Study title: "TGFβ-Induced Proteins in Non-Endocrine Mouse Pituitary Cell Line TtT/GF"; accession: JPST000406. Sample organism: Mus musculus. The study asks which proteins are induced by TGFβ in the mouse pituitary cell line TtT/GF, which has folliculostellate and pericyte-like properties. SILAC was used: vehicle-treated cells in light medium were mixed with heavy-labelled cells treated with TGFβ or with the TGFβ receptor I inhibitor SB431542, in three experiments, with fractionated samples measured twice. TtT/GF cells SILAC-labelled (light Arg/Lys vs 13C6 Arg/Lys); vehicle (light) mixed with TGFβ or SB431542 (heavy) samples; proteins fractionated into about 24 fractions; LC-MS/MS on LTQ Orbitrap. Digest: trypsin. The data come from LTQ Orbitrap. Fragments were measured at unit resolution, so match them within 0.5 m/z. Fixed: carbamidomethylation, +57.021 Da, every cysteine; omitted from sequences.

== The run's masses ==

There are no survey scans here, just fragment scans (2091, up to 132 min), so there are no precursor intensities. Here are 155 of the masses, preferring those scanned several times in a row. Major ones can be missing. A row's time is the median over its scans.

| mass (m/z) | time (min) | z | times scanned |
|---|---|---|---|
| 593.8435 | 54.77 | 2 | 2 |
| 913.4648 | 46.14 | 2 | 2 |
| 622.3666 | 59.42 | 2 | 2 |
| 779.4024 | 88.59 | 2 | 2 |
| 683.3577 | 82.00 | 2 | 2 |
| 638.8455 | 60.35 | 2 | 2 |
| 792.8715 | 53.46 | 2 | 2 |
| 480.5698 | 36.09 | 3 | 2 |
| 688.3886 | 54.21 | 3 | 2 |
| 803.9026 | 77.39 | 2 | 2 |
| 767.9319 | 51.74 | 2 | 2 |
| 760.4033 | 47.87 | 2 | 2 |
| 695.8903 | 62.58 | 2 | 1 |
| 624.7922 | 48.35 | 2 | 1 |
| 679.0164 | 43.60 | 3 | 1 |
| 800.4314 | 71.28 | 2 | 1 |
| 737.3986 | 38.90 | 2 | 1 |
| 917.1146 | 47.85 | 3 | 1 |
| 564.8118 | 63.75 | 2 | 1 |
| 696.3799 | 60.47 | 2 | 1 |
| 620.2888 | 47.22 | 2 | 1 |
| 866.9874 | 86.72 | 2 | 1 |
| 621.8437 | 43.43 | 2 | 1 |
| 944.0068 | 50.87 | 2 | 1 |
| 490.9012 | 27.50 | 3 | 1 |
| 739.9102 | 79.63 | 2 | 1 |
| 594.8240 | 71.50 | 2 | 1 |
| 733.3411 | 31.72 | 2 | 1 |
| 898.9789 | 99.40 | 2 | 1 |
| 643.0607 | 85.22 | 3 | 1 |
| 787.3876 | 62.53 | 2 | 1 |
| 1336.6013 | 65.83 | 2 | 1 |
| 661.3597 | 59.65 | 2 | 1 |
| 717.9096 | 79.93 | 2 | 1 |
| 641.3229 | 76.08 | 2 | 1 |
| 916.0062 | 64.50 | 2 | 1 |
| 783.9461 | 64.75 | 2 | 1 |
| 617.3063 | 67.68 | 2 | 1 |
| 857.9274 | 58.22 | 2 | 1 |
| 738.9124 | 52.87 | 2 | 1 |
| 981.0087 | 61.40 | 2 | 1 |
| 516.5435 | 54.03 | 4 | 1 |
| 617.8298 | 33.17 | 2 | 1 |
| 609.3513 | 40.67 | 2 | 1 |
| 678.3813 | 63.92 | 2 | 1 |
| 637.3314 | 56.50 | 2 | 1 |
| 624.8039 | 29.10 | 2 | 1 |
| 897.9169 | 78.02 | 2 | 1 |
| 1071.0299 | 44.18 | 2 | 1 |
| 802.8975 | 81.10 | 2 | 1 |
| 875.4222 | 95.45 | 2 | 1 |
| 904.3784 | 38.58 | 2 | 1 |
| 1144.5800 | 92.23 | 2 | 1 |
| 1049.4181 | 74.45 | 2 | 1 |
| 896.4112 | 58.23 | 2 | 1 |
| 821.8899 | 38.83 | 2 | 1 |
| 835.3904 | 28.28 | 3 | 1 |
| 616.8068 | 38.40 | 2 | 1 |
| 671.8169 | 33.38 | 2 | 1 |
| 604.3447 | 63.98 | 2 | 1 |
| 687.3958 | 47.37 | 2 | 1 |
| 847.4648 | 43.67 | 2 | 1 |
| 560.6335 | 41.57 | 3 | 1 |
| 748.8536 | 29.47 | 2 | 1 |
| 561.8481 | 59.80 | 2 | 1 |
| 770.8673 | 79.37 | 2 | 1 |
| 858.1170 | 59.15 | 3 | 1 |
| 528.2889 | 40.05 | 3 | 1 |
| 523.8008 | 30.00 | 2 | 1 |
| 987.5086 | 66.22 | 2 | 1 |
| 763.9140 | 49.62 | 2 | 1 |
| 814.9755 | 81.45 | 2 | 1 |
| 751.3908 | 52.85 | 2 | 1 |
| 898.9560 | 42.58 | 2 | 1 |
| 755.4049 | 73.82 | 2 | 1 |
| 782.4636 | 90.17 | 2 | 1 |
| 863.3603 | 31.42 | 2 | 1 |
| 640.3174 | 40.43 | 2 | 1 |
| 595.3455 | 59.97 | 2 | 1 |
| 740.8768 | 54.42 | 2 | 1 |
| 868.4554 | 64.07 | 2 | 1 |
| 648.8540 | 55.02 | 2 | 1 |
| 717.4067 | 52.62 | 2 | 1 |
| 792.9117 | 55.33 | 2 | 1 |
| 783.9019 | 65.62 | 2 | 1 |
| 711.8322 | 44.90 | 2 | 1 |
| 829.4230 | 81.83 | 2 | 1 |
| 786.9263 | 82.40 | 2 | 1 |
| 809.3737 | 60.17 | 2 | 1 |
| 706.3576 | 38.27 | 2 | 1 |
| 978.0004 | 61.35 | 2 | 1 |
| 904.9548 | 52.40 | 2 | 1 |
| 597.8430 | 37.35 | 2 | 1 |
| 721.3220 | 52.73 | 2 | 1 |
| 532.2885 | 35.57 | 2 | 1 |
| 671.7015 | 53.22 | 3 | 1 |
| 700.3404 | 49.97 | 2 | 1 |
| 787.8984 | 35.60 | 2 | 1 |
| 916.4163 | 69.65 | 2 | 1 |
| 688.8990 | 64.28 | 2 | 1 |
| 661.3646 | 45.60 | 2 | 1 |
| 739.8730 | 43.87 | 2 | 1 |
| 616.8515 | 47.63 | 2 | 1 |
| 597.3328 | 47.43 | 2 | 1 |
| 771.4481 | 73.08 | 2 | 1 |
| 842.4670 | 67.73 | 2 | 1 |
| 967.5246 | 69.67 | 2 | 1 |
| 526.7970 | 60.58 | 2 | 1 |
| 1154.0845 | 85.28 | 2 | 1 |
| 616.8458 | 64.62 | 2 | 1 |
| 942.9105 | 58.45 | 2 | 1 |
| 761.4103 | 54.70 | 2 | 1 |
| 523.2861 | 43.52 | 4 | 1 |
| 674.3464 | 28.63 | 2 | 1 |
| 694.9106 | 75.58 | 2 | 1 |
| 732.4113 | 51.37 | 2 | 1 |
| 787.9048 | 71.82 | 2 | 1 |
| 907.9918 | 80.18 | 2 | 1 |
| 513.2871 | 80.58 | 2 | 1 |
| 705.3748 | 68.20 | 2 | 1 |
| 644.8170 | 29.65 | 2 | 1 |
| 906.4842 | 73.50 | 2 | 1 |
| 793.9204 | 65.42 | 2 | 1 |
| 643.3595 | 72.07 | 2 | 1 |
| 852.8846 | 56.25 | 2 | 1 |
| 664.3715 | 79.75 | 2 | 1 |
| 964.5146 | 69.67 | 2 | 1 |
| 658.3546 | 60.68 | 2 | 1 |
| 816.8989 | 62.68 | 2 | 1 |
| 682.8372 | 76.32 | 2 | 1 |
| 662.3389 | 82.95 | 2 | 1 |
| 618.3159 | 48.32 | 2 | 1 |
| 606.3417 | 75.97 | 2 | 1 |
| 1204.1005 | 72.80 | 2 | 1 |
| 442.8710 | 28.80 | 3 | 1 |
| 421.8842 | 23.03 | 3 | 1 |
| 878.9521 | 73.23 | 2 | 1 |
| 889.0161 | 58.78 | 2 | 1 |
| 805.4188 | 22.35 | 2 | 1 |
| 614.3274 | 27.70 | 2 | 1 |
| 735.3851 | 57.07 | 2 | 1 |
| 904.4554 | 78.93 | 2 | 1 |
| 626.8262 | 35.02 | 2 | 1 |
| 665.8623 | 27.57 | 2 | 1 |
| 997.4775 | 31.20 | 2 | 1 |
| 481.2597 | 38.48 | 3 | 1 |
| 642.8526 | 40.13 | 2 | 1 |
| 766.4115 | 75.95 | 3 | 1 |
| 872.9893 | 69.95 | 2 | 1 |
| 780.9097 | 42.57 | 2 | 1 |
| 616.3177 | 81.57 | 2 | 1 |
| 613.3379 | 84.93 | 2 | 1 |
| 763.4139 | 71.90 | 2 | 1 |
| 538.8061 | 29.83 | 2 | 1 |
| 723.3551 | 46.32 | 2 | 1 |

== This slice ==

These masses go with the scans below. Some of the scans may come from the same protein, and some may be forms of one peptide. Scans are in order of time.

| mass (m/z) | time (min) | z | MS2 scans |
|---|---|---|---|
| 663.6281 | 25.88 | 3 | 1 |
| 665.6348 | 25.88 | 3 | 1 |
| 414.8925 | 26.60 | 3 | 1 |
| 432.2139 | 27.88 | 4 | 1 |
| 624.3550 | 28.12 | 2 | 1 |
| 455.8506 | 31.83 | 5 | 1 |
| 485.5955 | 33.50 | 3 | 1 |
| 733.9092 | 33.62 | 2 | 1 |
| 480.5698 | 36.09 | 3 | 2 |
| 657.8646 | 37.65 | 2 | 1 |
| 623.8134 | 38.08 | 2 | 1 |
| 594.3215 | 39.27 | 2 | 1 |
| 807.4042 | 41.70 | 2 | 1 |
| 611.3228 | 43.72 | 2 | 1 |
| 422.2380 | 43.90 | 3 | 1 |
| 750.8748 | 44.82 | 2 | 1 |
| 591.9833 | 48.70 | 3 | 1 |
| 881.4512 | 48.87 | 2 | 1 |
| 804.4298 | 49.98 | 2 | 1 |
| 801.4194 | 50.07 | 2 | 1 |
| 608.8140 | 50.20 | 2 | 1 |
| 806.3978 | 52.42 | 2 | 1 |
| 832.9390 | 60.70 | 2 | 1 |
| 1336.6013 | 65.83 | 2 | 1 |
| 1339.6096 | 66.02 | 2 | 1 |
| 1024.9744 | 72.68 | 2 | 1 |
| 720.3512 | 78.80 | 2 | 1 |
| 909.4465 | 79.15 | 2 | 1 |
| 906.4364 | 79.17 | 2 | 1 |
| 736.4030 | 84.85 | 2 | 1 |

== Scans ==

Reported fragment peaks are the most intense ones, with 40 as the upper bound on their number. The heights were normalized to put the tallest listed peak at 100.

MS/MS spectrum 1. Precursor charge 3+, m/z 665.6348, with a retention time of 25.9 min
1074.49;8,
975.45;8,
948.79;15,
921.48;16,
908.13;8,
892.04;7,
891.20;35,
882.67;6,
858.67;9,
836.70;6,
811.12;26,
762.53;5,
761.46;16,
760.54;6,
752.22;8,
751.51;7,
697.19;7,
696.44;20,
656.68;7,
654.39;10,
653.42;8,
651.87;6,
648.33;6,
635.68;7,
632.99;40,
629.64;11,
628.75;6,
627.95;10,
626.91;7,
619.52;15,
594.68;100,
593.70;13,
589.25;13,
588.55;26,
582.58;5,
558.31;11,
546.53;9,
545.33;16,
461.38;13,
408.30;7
Best hit: VDCTQHYAVCSEHQVR(+6) (secure, 99%)
Marked peaks: y3 408.30, y4 545.33, y6 761.46, y7 921.48, y7²⁺ 461.38, y10²⁺ 627.95, y11²⁺ 696.44, y12²⁺ 760.54, y13²⁺ 811.12, y14²⁺ 891.20, y14³⁺ 594.68, y15²⁺ 948.79, y15³⁺ 632.99, b8 975.45, b9 1074.49, b14²⁺ 858.67, b15²⁺ 908.13, y12-H2O²⁺ 751.51, y6+i 762.53

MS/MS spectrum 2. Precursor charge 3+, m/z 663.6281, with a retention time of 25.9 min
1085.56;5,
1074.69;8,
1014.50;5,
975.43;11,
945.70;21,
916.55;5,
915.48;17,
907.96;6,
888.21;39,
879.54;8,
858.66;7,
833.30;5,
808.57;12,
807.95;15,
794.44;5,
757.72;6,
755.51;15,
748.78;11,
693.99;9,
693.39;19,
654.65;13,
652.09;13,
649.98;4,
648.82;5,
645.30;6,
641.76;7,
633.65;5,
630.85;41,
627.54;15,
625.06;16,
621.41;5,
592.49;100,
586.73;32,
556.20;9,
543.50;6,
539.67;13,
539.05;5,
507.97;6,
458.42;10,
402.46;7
Compared with scan 1, this peptide measures about 6.02 Da lighter. Recurring here: scan 1's b8, b9, b14²⁺ and b15²⁺. Moved by the same mass, divided by the ion's charge: that scan's y3 to 402.46, y4 to 539.67, y6 to 755.51, y7 to 915.48, y10²⁺ to 625.06.
Best hit: VDCTQHYAVCSEHQVR (secure, 99%)
Marked peaks: y3 402.46, y4 539.67, y6 755.51, y7 915.48, y8 1014.50, y8²⁺ 507.97, y9 1085.56, y9²⁺ 543.50, y10²⁺ 625.06, y11²⁺ 693.39, y12²⁺ 757.72, y13²⁺ 807.95, y14²⁺ 888.21, y14³⁺ 592.49, y15²⁺ 945.70, y15³⁺ 630.85, b8 975.43, b9 1074.69, b13²⁺ 794.44, b14²⁺ 858.66, b15²⁺ 907.96, y12-H2O²⁺ 748.78, y7²⁺ or b4-H2O 458.42, y7+i 916.55

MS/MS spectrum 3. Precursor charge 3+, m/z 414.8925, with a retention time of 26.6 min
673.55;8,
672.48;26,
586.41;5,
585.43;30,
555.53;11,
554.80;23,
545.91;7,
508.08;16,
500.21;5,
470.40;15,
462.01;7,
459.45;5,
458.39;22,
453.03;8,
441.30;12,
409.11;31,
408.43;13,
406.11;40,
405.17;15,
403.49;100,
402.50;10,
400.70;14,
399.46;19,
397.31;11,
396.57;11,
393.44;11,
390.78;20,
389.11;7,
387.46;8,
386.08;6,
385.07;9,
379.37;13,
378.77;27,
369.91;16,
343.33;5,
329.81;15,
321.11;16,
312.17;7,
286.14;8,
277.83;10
Best hit: K(+6)GEHLSDAFAR(+6) (secure, 99%)
Marked peaks: y3 399.46, y4 470.40, y5 585.43, y6 672.48, y7²⁺ 393.44, y8²⁺ 462.01, y10²⁺ 554.80, b4 458.39, b6²⁺ 329.81, b7²⁺ 387.46, y10-H2O²⁺ 545.91, b4-NH3 441.30, precursor-H2O³⁺ 409.11, b4+i 459.45, y5+i 586.41, y6+i 673.55

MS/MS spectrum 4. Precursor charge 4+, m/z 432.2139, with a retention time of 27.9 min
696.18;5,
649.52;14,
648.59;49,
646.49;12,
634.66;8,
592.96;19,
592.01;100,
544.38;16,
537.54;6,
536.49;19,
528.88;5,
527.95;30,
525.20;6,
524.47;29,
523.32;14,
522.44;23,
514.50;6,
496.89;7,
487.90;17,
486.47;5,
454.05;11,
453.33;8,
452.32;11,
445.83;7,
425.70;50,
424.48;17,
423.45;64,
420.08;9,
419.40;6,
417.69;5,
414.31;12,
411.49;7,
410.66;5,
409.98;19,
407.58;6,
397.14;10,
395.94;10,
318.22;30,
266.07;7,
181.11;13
Best hit: HQADACHAYQIIHR(+6) (secure, 99%)
Marked peaks: y1 181.11, y2 318.22, y4 544.38, y7²⁺ 454.05, y8²⁺ 522.44, y10³⁺ 425.70, y12³⁺ 487.90, b2 266.07, b4 452.32, b7²⁺ 410.66, b9²⁺ 527.95, b10²⁺ 592.01, b11²⁺ 648.59, y3-NH3 414.31

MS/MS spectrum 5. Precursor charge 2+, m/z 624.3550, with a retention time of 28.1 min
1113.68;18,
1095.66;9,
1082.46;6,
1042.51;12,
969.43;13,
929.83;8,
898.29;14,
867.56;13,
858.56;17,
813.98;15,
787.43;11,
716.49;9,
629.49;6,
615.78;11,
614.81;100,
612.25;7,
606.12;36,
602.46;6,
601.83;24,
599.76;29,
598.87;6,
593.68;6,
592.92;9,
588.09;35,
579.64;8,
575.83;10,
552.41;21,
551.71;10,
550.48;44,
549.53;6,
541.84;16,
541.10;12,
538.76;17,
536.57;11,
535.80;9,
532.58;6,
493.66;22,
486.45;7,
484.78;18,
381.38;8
Best hit: K(+6)ALAAAGYDVEK(+6) (probable, 90%)
Marked peaks: y3 381.38, y6 716.49, y7 787.43, y8 858.56, y10 1042.51, y11 1113.68, b6 532.58, b9 867.56, b11 1095.66

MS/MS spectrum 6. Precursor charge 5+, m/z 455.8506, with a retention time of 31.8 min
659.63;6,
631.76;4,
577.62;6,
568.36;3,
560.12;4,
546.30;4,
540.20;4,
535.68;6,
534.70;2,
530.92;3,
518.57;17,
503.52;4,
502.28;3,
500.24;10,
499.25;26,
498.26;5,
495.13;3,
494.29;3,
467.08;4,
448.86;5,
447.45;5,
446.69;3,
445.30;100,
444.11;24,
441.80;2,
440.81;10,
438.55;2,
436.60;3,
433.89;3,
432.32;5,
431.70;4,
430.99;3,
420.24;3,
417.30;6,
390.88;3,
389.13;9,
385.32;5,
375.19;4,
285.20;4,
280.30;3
Best hit: HFVDSHHQK(+6)PVNAIIEHVR(+6) (secure, 99%)
Marked peaks: y2 280.30, y3 417.30, y4 546.30, y13³⁺ 518.57, b2 285.20, b4 499.25, b4+i 500.24

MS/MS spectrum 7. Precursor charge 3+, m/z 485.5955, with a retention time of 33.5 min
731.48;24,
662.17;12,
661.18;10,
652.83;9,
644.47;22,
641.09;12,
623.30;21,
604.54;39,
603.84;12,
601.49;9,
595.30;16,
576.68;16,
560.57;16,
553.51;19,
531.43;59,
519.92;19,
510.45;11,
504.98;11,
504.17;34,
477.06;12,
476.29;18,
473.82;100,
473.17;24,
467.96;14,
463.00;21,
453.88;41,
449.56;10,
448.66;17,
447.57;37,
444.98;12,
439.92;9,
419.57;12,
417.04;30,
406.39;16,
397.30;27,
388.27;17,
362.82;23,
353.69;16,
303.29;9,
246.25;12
Best hit: RHESLTSLNLER (secure, 99%)
Marked peaks: y4 531.43, y5 644.47, y6 731.48, y7²⁺ 417.04, b5 623.30, b6²⁺ 362.82, b8²⁺ 463.00, b9²⁺ 519.92, b10²⁺ 576.68, b8-H2O²⁺ 453.88, b11²⁺ or y11-H2O²⁺ 641.09

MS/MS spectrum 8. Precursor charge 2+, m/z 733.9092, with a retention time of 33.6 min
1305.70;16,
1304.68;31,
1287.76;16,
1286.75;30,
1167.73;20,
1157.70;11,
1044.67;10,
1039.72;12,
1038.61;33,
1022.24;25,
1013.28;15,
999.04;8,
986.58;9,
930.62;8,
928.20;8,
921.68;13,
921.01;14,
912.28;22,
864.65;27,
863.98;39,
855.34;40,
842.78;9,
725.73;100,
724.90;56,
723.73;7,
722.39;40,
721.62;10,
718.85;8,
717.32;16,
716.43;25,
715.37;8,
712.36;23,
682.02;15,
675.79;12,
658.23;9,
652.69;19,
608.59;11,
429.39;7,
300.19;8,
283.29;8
Best hit: R(+6)HESLTSLNLER(+6) (secure, 99%)
Marked peaks: y9 1038.61, y10 1167.73, y11 1304.68, b2 300.19, b3 429.39, b8 930.62, b9 1044.67, b10 1157.70, b11 1286.75, b2-NH3 283.29, b6-H2O 712.36, precursor-H2O²⁺ 724.90, y9+i 1039.72, b11+i 1287.76, y11+i 1305.70

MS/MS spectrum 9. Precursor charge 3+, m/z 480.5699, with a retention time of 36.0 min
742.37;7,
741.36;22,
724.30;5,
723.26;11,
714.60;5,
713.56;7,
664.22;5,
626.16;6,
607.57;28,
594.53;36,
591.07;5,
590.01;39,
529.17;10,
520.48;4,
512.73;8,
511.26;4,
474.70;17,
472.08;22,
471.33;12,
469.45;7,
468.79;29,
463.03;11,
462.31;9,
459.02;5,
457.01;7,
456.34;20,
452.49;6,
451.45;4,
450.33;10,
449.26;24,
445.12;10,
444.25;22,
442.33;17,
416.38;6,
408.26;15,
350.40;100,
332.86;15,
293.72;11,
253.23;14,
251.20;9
Best hit: DHYLPDLHHMR(+6) (secure, 99%)
Marked peaks: y3 449.26, y4²⁺ 293.72, y5²⁺ 350.40, y7²⁺ 456.34, y8²⁺ 512.73, y9²⁺ 594.53, b2 253.23, b3 416.38, b4 529.17, b5 626.16, b6 741.36, b4-H2O 511.26, precursor-H2O³⁺ 474.70, b6+i 742.37

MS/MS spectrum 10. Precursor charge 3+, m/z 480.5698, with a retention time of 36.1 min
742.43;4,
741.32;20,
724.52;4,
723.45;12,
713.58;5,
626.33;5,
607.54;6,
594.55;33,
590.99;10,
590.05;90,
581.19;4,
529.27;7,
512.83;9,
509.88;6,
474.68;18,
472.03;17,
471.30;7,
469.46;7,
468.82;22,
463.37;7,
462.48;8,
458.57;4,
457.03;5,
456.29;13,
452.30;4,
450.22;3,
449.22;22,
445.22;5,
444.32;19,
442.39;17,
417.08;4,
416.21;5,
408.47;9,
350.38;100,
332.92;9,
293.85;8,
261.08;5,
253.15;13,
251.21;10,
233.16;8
The same precursor as scan 9 and at about the same time. Shared peaks include scan 9's b4, b5, b6, y3, y5²⁺, y7²⁺, y8²⁺ and y9²⁺.
Best hit: DHYLPDLHHMR(+6) (secure, 99%)
Marked peaks: y3 449.22, y5²⁺ 350.38, y7²⁺ 456.29, y8²⁺ 512.83, y9²⁺ 594.55, y10³⁺ 442.39, b2 253.15, b3 416.21, b4 529.27, b5 626.33, b6 741.32, precursor-H2O³⁺ 474.68, y3+i 450.22, b6+i 742.43

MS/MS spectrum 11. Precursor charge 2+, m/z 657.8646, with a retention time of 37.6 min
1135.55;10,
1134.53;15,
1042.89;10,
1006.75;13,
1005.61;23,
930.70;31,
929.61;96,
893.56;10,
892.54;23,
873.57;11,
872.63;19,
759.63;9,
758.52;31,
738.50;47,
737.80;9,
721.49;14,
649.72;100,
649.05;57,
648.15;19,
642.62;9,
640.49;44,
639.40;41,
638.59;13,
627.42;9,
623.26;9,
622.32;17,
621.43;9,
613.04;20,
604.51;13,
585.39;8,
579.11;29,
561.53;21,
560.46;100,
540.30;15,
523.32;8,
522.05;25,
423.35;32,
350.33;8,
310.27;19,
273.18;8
Best hit: TGNLGNVVHIER(+6) (secure, 99%)
Marked peaks: y2 310.27, y3 423.35, y4 560.46, y6 758.52, y7 872.63, y8 929.61, y9²⁺ 522.05, y10²⁺ 579.11, b3 273.18, b9 892.54, b10 1005.61, b11 1134.53, b6-NH3 540.30, b7-NH3 639.40, b8-NH3 738.50, precursor-H2O²⁺ 649.05, y4+i 561.53, y6+i 759.63, y7+i 873.57, b9+i 893.56, y8+i 930.70, b10+i 1006.75, b11+i 1135.55

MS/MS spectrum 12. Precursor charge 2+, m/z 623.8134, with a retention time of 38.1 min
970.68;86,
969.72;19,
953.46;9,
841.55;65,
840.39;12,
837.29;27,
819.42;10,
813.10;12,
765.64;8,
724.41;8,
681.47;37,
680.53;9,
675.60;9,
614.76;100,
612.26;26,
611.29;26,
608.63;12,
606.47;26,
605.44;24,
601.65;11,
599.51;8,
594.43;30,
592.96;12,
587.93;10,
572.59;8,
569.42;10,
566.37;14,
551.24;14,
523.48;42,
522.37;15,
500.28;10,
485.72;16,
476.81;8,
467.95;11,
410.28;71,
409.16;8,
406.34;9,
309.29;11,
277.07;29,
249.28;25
Best hit: YLECSALTQR(+6) (secure, 99%)
Marked peaks: y2 309.29, y3 410.28, y4 523.48, y5 594.43, y6 681.47, y7 841.55, y8 970.68, y8²⁺ 485.72, b2 277.07, b3 406.34, b4 566.37, b6 724.41, b7 837.29, y8-NH3 953.46, y8-H2O²⁺ 476.81, b7-H2O 819.42, a2 249.28, precursor-H2O²⁺ 614.76

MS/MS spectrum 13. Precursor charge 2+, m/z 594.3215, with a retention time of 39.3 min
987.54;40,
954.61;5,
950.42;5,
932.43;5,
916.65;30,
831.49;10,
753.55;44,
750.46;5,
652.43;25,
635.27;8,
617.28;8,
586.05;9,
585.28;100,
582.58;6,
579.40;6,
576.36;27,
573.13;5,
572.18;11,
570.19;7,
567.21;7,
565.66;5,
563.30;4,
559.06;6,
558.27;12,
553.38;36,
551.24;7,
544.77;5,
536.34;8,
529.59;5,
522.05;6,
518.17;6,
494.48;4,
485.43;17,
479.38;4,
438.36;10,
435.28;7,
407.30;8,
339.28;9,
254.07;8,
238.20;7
Best hit: VTAYTVDVTGR(+6) (secure, 99%)
Marked peaks: y2 238.20, y3 339.28, y4 438.36, y5 553.38, y6 652.43, y7 753.55, y8 916.65, y9 987.54, y9²⁺ 494.48, y10²⁺ 544.77, b4 435.28, b7 750.46, b9 950.42, y9-H2O²⁺ 485.43, b3-H2O 254.07, b6-H2O 617.28, b8-H2O 831.49, a4 407.30, precursor-H2O²⁺ 585.28

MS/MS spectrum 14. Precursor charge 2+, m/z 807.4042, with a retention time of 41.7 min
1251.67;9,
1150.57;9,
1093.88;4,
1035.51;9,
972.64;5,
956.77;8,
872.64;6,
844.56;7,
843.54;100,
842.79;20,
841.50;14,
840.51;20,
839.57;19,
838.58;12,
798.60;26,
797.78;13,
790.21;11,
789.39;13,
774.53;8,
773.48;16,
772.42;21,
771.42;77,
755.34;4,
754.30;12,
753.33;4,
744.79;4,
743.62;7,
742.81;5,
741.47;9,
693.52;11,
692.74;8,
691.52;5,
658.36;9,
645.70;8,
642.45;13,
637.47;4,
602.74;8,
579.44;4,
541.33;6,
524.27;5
Best hit: IDK(+6)TDYMVGSYGPR(+6) (probable, 90%)
Marked peaks: y6 642.45, y7 741.47, y8 872.64, y9 1035.51, y10 1150.57, y11 1251.67, y12²⁺ 693.52, b5 579.44, b8 972.64, precursor-H2O²⁺ 798.60

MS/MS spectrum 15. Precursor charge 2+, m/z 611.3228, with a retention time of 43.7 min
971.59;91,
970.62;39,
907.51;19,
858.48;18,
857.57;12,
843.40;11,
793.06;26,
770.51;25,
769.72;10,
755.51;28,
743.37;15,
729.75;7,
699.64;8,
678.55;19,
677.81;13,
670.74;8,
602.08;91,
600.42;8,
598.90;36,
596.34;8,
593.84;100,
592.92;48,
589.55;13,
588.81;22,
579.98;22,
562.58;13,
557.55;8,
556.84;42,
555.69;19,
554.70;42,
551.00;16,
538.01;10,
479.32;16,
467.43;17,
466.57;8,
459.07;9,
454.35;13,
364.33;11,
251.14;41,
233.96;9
Best hit: LHLDYIGPCK(+6) (secure, 99%)
Marked peaks: y4 467.43, y6 743.37, y7 858.48, y8 971.59, y9²⁺ 554.70, b2 251.14, b3 364.33, b4 479.32, b6 755.51, precursor-H2O²⁺ 602.08

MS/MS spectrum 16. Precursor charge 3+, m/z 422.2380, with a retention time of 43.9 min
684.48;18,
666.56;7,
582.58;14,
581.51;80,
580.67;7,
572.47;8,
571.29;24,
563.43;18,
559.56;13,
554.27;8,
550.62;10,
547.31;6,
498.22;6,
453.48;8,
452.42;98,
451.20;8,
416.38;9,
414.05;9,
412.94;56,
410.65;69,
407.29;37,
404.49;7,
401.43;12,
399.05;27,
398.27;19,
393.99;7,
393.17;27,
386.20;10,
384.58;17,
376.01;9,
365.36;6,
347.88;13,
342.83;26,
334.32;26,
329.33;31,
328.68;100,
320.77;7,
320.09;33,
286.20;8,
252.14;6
Best hit: FAHTNIESLVK(+6) (secure, 99%)
Marked peaks: y2 252.14, y3 365.36, y4 452.42, y5 581.51, y6²⁺ 347.88, y10²⁺ 559.56, b5 571.29, b5²⁺ 286.20, b6 684.48, b6²⁺ 342.83, b7²⁺ 407.29, b7-H2O²⁺ 398.27, precursor-H2O³⁺ 416.38, y4+i 453.48, b5+i 572.47, y5+i 582.58

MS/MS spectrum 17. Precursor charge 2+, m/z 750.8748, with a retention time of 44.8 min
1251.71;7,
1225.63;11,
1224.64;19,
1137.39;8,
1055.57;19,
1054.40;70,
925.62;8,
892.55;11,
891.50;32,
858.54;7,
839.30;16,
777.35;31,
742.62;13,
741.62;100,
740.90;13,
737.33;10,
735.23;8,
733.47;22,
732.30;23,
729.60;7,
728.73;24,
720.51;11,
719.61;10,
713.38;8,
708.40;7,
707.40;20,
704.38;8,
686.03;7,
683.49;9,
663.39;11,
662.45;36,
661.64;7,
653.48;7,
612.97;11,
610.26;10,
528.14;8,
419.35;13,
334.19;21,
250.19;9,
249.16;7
Best hit: YLGLYNDPNSNPK(+6) (secure, 99%)
Marked peaks: y2 250.19, y6 662.45, y7 777.35, y8 891.50, y9 1054.40, y9²⁺ 528.14, y11 1224.64, y11²⁺ 612.97, b3 334.19, b5 610.26, b7 839.30, b10 1137.39, b11 1251.71, b6-NH3 707.40, a2 249.16, a4 419.35, precursor-H2O²⁺ 741.62, y6+i 663.39, b6-NH3+i 708.40, y8+i 892.55, y9+i 1055.57, y11+i 1225.63

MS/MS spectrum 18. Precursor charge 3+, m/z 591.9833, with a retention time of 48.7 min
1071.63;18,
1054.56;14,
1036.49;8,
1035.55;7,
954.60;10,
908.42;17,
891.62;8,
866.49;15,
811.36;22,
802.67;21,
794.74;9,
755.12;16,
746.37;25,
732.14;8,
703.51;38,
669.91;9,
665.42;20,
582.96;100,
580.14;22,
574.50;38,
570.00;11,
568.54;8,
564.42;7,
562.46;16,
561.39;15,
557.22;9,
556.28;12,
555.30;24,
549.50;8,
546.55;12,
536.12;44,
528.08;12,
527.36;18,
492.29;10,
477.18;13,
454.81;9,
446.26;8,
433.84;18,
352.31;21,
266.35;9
Best hit: R(+6)GPCIIYNEDNGIIK(+6) (secure, 99%)
Marked peaks: y2 266.35, y6 665.42, y8 908.42, y8²⁺ 454.81, y9 1071.63, y9²⁺ 536.12, b4 477.18, b6 703.51, b6²⁺ 352.31, b7 866.49, b7²⁺ 433.84, b9²⁺ 555.30, b11²⁺ 669.91, b13²⁺ 755.12, b14²⁺ 811.36, y8-NH3 891.62, y9-NH3 1054.56, y9-H2O²⁺ 527.36, b9-H2O²⁺ 546.55, b14-H2O²⁺ 802.67

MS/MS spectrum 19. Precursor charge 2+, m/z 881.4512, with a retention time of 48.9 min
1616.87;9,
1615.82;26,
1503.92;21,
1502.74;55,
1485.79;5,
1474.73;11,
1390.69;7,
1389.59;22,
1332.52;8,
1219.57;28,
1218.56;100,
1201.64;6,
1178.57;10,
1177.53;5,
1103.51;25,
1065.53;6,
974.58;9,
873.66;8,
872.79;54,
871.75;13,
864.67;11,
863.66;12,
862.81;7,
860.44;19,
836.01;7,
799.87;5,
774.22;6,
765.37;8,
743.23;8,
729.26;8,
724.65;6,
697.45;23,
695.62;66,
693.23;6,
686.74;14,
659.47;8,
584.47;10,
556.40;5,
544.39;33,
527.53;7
Best hit: RGPCIIYNEDNGIIK (secure, 99%)
Marked peaks: y5 544.39, y6 659.47, y9 1065.53, y10 1178.57, b5 584.47, b6 697.45, b7 860.44, b8 974.58, b9 1103.51, b10 1218.56, b11 1332.52, b12 1389.59, b12²⁺ 695.62, b13 1502.74, b14 1615.82, b10-NH3 1201.64, b13-NH3 1485.79, a5 556.40, a13 1474.73, precursor-H2O²⁺ 872.79, b10+i 1219.57, b12+i 1390.69, b13+i 1503.92, b14+i 1616.87

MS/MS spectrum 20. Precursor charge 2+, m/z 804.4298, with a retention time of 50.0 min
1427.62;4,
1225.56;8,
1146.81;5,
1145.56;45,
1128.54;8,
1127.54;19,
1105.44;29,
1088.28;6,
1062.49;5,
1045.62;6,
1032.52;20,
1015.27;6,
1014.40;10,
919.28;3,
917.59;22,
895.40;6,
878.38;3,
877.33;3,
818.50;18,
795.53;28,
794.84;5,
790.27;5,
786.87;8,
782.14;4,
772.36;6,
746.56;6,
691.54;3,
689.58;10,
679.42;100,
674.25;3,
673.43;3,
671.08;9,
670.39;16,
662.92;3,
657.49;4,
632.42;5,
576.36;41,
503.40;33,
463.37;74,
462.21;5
Best hit: YSPNTQVEILPQGR(+6) (secure, 99%)
Marked peaks: y4 463.37, y5 576.36, y6 689.58, y7 818.50, y8 917.59, y9 1045.62, y12²⁺ 679.42, b4 462.21, b7 790.27, b9 1032.52, b10 1145.56, y12-H2O²⁺ 670.39, b6-H2O 673.43, b7-H2O 772.36, b9-H2O 1014.40, b10-H2O 1127.54, b11-NH3 1225.56, precursor-H2O²⁺ 795.53, b9-H2O+i 1015.27

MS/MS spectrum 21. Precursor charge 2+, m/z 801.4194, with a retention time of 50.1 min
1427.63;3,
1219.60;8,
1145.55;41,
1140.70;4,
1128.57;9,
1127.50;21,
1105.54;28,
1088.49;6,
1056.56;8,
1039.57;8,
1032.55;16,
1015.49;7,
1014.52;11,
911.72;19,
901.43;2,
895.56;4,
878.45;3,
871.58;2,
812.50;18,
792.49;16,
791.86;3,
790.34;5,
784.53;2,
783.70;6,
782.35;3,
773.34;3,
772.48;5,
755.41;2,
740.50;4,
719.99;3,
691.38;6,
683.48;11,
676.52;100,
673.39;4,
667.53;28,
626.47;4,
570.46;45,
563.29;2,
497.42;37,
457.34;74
Against scan 20, this peptide measures about 6.02 Da lighter. The peaks in common include scan 20's b7, b9 and b10. Moved by the same mass: scan 20's y4 to 457.34, y5 to 570.46, y6 to 683.48, y7 to 812.50, y8 to 911.72.
Best hit: YSPNTQVEILPQGR (secure, 99%)
Marked peaks: y4 457.34, y5 570.46, y6 683.48, y7 812.50, y8 911.72, y9 1039.57, y10 1140.70, y12²⁺ 676.52, y13²⁺ 719.99, b5 563.29, b6 691.38, b7 790.34, b9 1032.55, b10 1145.55, b13 1427.63, y12-H2O²⁺ 667.53, b6-H2O 673.39, b7-H2O 772.48, b8-H2O 901.43, b9-H2O 1014.52, b10-H2O 1127.50, precursor-H2O²⁺ 792.49

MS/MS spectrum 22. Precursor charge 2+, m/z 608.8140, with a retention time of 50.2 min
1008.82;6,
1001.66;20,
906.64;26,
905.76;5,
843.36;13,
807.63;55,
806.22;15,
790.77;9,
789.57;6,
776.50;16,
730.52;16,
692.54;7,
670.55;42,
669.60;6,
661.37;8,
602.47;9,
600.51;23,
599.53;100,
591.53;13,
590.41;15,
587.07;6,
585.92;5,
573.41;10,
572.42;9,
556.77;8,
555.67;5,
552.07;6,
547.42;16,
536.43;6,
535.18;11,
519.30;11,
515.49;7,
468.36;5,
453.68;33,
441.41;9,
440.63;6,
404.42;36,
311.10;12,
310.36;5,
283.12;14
Best hit: FYVHNDIFR(+6) (secure, 99%)
Marked peaks: y3 441.41, y5 670.55, y6 807.63, y6²⁺ 404.42, y7 906.64, y7²⁺ 453.68, b4 547.42, b5 661.37, b6 776.50, y2-H2O 310.36, y6-H2O 789.57, precursor-H2O²⁺ 599.53

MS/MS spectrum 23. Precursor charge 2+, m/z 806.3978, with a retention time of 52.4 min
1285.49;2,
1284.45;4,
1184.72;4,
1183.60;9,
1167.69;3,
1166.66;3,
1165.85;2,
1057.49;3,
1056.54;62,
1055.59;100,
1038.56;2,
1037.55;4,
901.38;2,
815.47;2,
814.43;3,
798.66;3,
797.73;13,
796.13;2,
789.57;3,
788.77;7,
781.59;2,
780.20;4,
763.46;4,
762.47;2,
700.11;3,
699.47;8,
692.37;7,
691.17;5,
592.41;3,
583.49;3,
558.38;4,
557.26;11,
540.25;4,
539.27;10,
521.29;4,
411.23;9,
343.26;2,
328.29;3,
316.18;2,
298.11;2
Best hit: TITLQPGSPCNDFR(+6) (secure, 99%)
Marked peaks: y2 328.29, y6 814.43, y7 901.38, y10 1183.60, y10²⁺ 592.41, b3 316.18, y10-NH3 1166.66, b4-H2O 411.23, b5-H2O or y4-H2O 539.27, y4 or b5 557.26, y12²⁺ or y5-H2O 699.47, y9 or b10 1055.59, precursor-H2O²⁺ 797.73, y6+i 815.47, y10-NH3+i 1167.69, y10+i 1184.72

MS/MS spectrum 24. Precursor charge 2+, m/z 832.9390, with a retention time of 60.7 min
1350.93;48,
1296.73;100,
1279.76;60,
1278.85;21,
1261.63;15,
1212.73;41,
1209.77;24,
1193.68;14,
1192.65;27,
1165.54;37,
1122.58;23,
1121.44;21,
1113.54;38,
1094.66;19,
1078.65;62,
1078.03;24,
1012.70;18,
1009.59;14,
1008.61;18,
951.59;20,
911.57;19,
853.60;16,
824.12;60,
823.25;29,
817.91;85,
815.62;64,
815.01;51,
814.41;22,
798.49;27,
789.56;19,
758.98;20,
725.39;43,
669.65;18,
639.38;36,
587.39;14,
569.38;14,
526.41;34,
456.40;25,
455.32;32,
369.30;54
Best hit: NEAAAVEHQSQLIVR (uncertain, 55%) or another sequence or form (uncertain, 45%)
Marked peaks: y11 1279.76, y12 1350.93, b11 1165.54, b12 1278.85, b12-NH3 1261.63, y3-H2O or b4-NH3 369.30, precursor-H2O²⁺ 824.12

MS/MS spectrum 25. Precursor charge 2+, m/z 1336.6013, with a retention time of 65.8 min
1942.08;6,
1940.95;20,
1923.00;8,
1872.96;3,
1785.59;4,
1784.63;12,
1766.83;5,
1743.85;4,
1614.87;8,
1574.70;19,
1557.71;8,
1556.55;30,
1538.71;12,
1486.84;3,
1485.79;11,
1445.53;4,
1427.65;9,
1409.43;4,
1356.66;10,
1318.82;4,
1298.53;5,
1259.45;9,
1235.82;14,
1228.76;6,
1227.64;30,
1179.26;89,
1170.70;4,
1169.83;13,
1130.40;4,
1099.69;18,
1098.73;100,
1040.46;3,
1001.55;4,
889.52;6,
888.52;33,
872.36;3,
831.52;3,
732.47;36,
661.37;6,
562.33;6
Best hit: TTIPEEEEEEEEEPIGVAVEEER (secure, 99%)
Marked peaks: y4 562.33, y5 661.37, y6 732.47, y7 831.52, y8 888.52, y9 1001.55, y10 1098.73, y11 1227.64, y12 1356.66, y13 1485.79, y14 1614.87, y15 1743.85, y15²⁺ 872.36, y16 1872.96, y20²⁺ 1179.26, y21²⁺ 1235.82, b12 1445.53, b13 1574.70, b17 1940.95, b9-H2O 1040.46, b11-H2O 1298.53, b12-H2O 1427.65, b15-H2O 1766.83, b17-H2O 1923.00, y8+i 889.52, y10+i 1099.69, y11+i 1228.76, y13+i 1486.84, b17+i 1942.08

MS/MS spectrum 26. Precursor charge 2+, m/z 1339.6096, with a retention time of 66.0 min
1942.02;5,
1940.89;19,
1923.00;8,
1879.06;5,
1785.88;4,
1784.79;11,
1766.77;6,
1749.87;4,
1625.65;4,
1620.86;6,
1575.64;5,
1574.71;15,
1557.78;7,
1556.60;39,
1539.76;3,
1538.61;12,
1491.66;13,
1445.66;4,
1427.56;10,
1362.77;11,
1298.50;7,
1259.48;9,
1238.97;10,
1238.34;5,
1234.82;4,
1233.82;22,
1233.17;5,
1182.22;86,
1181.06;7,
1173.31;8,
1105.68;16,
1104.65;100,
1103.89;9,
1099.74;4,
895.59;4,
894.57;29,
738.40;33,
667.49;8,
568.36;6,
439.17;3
Against scan 25, this peptide measures about 6.02 Da heavier. Shared peaks include scan 25's b12, b13 and b17. Shifted by that mass: that scan's y4 to 568.36, y5 to 667.49, y6 to 738.40, y8 to 894.57, y10 to 1104.65.
Best hit: TTIPEEEEEEEEEPIGVAVEEER(+6) (secure, 99%)
Marked peaks: y3 439.17, y4 568.36, y5 667.49, y6 738.40, y8 894.57, y10 1104.65, y11 1233.82, y12 1362.77, y13 1491.66, y14 1620.86, y15 1749.87, y16 1879.06, y20²⁺ 1182.22, y21²⁺ 1238.97, b12 1445.66, b13 1574.71, b15 1784.79, b17 1940.89, y20-H2O²⁺ 1173.31, b11-H2O 1298.50, b12-H2O 1427.56, b13-H2O 1556.60, b15-H2O 1766.77, b17-H2O 1923.00, y8+i 895.59, y10+i 1105.68, y11+i 1234.82, b13-H2O+i 1557.78, b13+i 1575.64, b15+i 1785.88, b17+i 1942.02

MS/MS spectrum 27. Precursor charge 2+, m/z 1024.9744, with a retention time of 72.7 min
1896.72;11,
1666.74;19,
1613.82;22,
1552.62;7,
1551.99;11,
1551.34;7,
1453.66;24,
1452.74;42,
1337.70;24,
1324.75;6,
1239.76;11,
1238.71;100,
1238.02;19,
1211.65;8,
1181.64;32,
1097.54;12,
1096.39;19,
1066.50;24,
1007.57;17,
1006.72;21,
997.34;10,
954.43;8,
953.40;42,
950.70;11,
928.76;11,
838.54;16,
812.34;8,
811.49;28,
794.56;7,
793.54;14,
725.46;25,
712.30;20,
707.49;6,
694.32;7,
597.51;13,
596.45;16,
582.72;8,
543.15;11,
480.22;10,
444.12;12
Best hit: GPEVDVDVGDIDIECPEGK(+6) (secure, 99%)
Marked peaks: y5 596.45, y6 725.46, y7 838.54, y8 953.40, y9 1066.50, y10 1181.64, y11 1238.71, y12 1337.70, y13 1452.74, y14 1551.99, y15 1666.74, b7 712.30, b8 811.49, b11 1096.39, b12 1211.65, b13 1324.75, b15 1613.82, b18 1896.72, y6-H2O 707.49, b5-H2O 480.22, b7-H2O 694.32, b8-H2O 793.54, b8-H2O+i 794.56, b8+i 812.34, y8+i 954.43, b11+i 1097.54, y11+i 1239.76

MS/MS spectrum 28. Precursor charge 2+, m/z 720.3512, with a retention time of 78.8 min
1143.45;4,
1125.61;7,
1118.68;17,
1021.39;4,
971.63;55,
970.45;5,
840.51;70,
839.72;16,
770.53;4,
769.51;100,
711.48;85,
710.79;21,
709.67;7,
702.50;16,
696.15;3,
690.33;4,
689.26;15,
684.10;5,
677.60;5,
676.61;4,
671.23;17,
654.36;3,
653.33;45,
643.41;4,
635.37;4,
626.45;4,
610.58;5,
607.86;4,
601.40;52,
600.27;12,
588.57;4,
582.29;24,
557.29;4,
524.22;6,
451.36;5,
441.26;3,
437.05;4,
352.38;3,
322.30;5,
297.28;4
Best hit: YGTFMAPDLFGSK(+6) (secure, 99%)
Marked peaks: y3 297.28, y5 557.29, y7 769.51, y8 840.51, y9 971.63, y10 1118.68, y11²⁺ 610.58, b3 322.30, b5 600.27, b6 671.23, b10 1143.45, y11-H2O²⁺ 601.40, b4-H2O 451.36, b5-H2O 582.29, b6-H2O 653.33, b10-H2O 1125.61, a4 441.26, a6 643.41, precursor-H2O²⁺ 711.48, y7+i 770.53

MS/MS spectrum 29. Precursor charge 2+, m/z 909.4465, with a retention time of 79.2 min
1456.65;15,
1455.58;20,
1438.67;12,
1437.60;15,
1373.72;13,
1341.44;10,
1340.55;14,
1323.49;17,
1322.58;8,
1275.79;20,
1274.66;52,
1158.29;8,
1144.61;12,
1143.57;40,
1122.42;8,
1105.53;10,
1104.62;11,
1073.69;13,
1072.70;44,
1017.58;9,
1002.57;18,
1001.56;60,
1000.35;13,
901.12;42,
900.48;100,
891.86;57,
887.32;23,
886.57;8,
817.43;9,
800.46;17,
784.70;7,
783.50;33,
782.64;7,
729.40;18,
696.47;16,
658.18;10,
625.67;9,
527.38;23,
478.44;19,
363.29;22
Best hit: QSTQVMAASMSAFDPLK(+6) (secure, 99%)
Marked peaks: y3 363.29, y4 478.44, y6 696.47, y7 783.50, y9 1001.56, y10 1072.70, y11 1143.57, y12 1274.66, y13 1373.72, b8 817.43, b11 1122.42, b13 1340.55, b14 1455.58, b5-NH3 527.38, b6-NH3 658.18, b7-NH3 729.40, b8-NH3 800.46, b10-H2O 1017.58, b13-H2O 1322.58, b14-H2O 1437.60, precursor-H2O²⁺ 900.48, y7+i 784.70, y9+i 1002.57, y10+i 1073.69, y11+i 1144.61, y12+i 1275.79, b13+i 1341.44, b14+i 1456.65

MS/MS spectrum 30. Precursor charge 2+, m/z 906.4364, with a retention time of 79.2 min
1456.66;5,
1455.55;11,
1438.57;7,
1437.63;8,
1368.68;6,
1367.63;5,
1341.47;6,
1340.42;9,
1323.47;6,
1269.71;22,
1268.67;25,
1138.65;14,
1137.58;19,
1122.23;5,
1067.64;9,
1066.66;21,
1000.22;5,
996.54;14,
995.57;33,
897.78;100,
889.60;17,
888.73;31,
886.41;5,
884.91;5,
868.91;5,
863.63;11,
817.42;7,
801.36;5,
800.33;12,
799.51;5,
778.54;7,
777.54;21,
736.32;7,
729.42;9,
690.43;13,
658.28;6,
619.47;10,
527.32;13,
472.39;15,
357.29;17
Against scan 29, this peptide measures about 6.02 Da lighter. The peaks in common include scan 29's b8 and b14. Moved by the same mass: that scan's y3 to 357.29, y4 to 472.39, y6 to 690.43, y7 to 777.54, y9 to 995.57.
Best hit: QSTQVMAASMSAFDPLK (secure, 99%)
Marked peaks: y3 357.29, y4 472.39, y5 619.47, y6 690.43, y7 777.54, y9 995.57, y10 1066.66, y11 1137.58, y12 1268.67, y13 1367.63, b8 817.42, b14 1455.55, b5-NH3 527.32, b6-NH3 658.28, b7-NH3 729.42, b8-H2O 799.51, b8-NH3 800.33, b9-H2O 886.41, b14-H2O 1437.63, precursor-H2O²⁺ 897.78, y7+i 778.54, b8-NH3+i 801.36, y9+i 996.54, y10+i 1067.64, y11+i 1138.65, y12+i 1269.71, b14+i 1456.66

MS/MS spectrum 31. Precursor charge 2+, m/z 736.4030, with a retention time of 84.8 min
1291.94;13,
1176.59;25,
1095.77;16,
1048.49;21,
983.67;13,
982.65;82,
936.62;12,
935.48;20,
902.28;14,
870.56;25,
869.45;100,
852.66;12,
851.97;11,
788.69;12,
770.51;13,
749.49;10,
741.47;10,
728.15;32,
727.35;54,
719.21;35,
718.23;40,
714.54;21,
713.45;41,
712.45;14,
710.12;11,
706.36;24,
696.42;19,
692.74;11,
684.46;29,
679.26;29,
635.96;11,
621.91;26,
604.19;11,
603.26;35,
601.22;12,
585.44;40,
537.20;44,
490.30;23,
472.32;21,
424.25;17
Best hit: TGAFLLQGFIQDR(+6) (secure, 99%)
Marked peaks: y3 424.25, y4 537.20, y5 684.46, y6 741.47, y7 869.45, y8 982.65, y9 1095.77, y10²⁺ 621.91, b5 490.30, b6 603.26, b9 935.48, b10 1048.49, b11 1176.59, b5-H2O 472.32, b6-H2O 585.44, b7-H2O 713.45, b8-H2O 770.51, precursor-H2O²⁺ 727.35, b6+i 604.19, b7-H2O+i 714.54, y7+i 870.56, b9+i 936.62, y8+i 983.67

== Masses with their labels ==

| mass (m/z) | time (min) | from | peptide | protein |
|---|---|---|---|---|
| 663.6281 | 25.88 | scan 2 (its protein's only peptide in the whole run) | VDCTQHYAVCSEHQVR | Txndc5 (rests on one peptide) |
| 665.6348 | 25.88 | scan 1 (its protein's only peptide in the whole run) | VDCTQHYAVCSEHQVR(+6) | Txndc5 (rests on one peptide) |
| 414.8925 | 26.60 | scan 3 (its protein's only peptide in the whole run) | K(+6)GEHLSDAFAR(+6) | Gstt1 (rests on one peptide) |
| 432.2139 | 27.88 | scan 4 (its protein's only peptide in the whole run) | HQADACHAYQIIHR(+6) | Lgmn (rests on one peptide) |
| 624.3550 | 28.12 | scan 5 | K(+6)ALAAAGYDVEK(+6) | H1-4 (or a close relative) |
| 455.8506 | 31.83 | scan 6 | HFVDSHHQK(+6)PVNAIIEHVR(+6) | Snd1 |
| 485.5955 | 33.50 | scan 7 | RHESLTSLNLER | Fam162a |
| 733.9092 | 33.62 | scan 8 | R(+6)HESLTSLNLER(+6) | Fam162a |
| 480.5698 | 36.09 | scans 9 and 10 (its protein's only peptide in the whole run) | DHYLPDLHHMR(+6) | Lama5 (rests on one peptide) |
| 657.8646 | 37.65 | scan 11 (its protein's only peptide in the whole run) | TGNLGNVVHIER(+6) | Rpl22l1 (rests on one peptide) |
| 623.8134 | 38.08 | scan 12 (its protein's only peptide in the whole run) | YLECSALTQR(+6) | Rac1 (or a close relative) (rests on one peptide) |
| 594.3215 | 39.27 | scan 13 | VTAYTVDVTGR(+6) | Ahnak |
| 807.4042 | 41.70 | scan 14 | IDK(+6)TDYMVGSYGPR(+6) | Arhgdia |
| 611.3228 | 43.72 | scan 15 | LHLDYIGPCK(+6) | Sparc |
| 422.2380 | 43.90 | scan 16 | FAHTNIESLVK(+6) | Pdia3 |
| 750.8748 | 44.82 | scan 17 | YLGLYNDPNSNPK(+6) | Slc25a12 |
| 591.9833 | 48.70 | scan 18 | R(+6)GPCIIYNEDNGIIK(+6) | Rpl4 |
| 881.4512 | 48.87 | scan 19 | RGPCIIYNEDNGIIK | Rpl4 |
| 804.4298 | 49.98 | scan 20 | YSPNTQVEILPQGR(+6) | Capg |
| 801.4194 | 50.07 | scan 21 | YSPNTQVEILPQGR | Capg |
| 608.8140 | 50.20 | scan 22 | FYVHNDIFR(+6) | G3bp1 |
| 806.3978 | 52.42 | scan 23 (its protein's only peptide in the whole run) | TITLQPGSPCNDFR(+6) | Adam10 (rests on one peptide) |
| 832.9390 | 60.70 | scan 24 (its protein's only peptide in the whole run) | NEAAAVEHQSQLIVR (uncertain) | Dscam, if the peptide is right (rests on one peptide) |
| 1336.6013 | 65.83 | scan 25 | TTIPEEEEEEEEEPIGVAVEEER | Lmnb1 |
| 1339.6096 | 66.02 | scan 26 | TTIPEEEEEEEEEPIGVAVEEER(+6) | Lmnb1 |
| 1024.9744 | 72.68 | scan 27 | GPEVDVDVGDIDIECPEGK(+6) | Ahnak |
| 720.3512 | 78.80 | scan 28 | YGTFMAPDLFGSK(+6) | Pla2g4a |
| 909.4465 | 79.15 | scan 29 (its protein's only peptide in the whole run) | QSTQVMAASMSAFDPLK(+6) | Tfg (rests on one peptide) |
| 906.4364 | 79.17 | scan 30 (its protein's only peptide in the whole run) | QSTQVMAASMSAFDPLK | Tfg (rests on one peptide) |
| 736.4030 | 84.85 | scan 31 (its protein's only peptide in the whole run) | TGAFLLQGFIQDR(+6) | Bax (rests on one peptide) |

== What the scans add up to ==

- Scans 13 and 27: 2 peptides of AHNAK nucleoprotein (Ahnak, E9Q616). These scans cover residues 158-168 and 1729-1747 of its 5656 residues.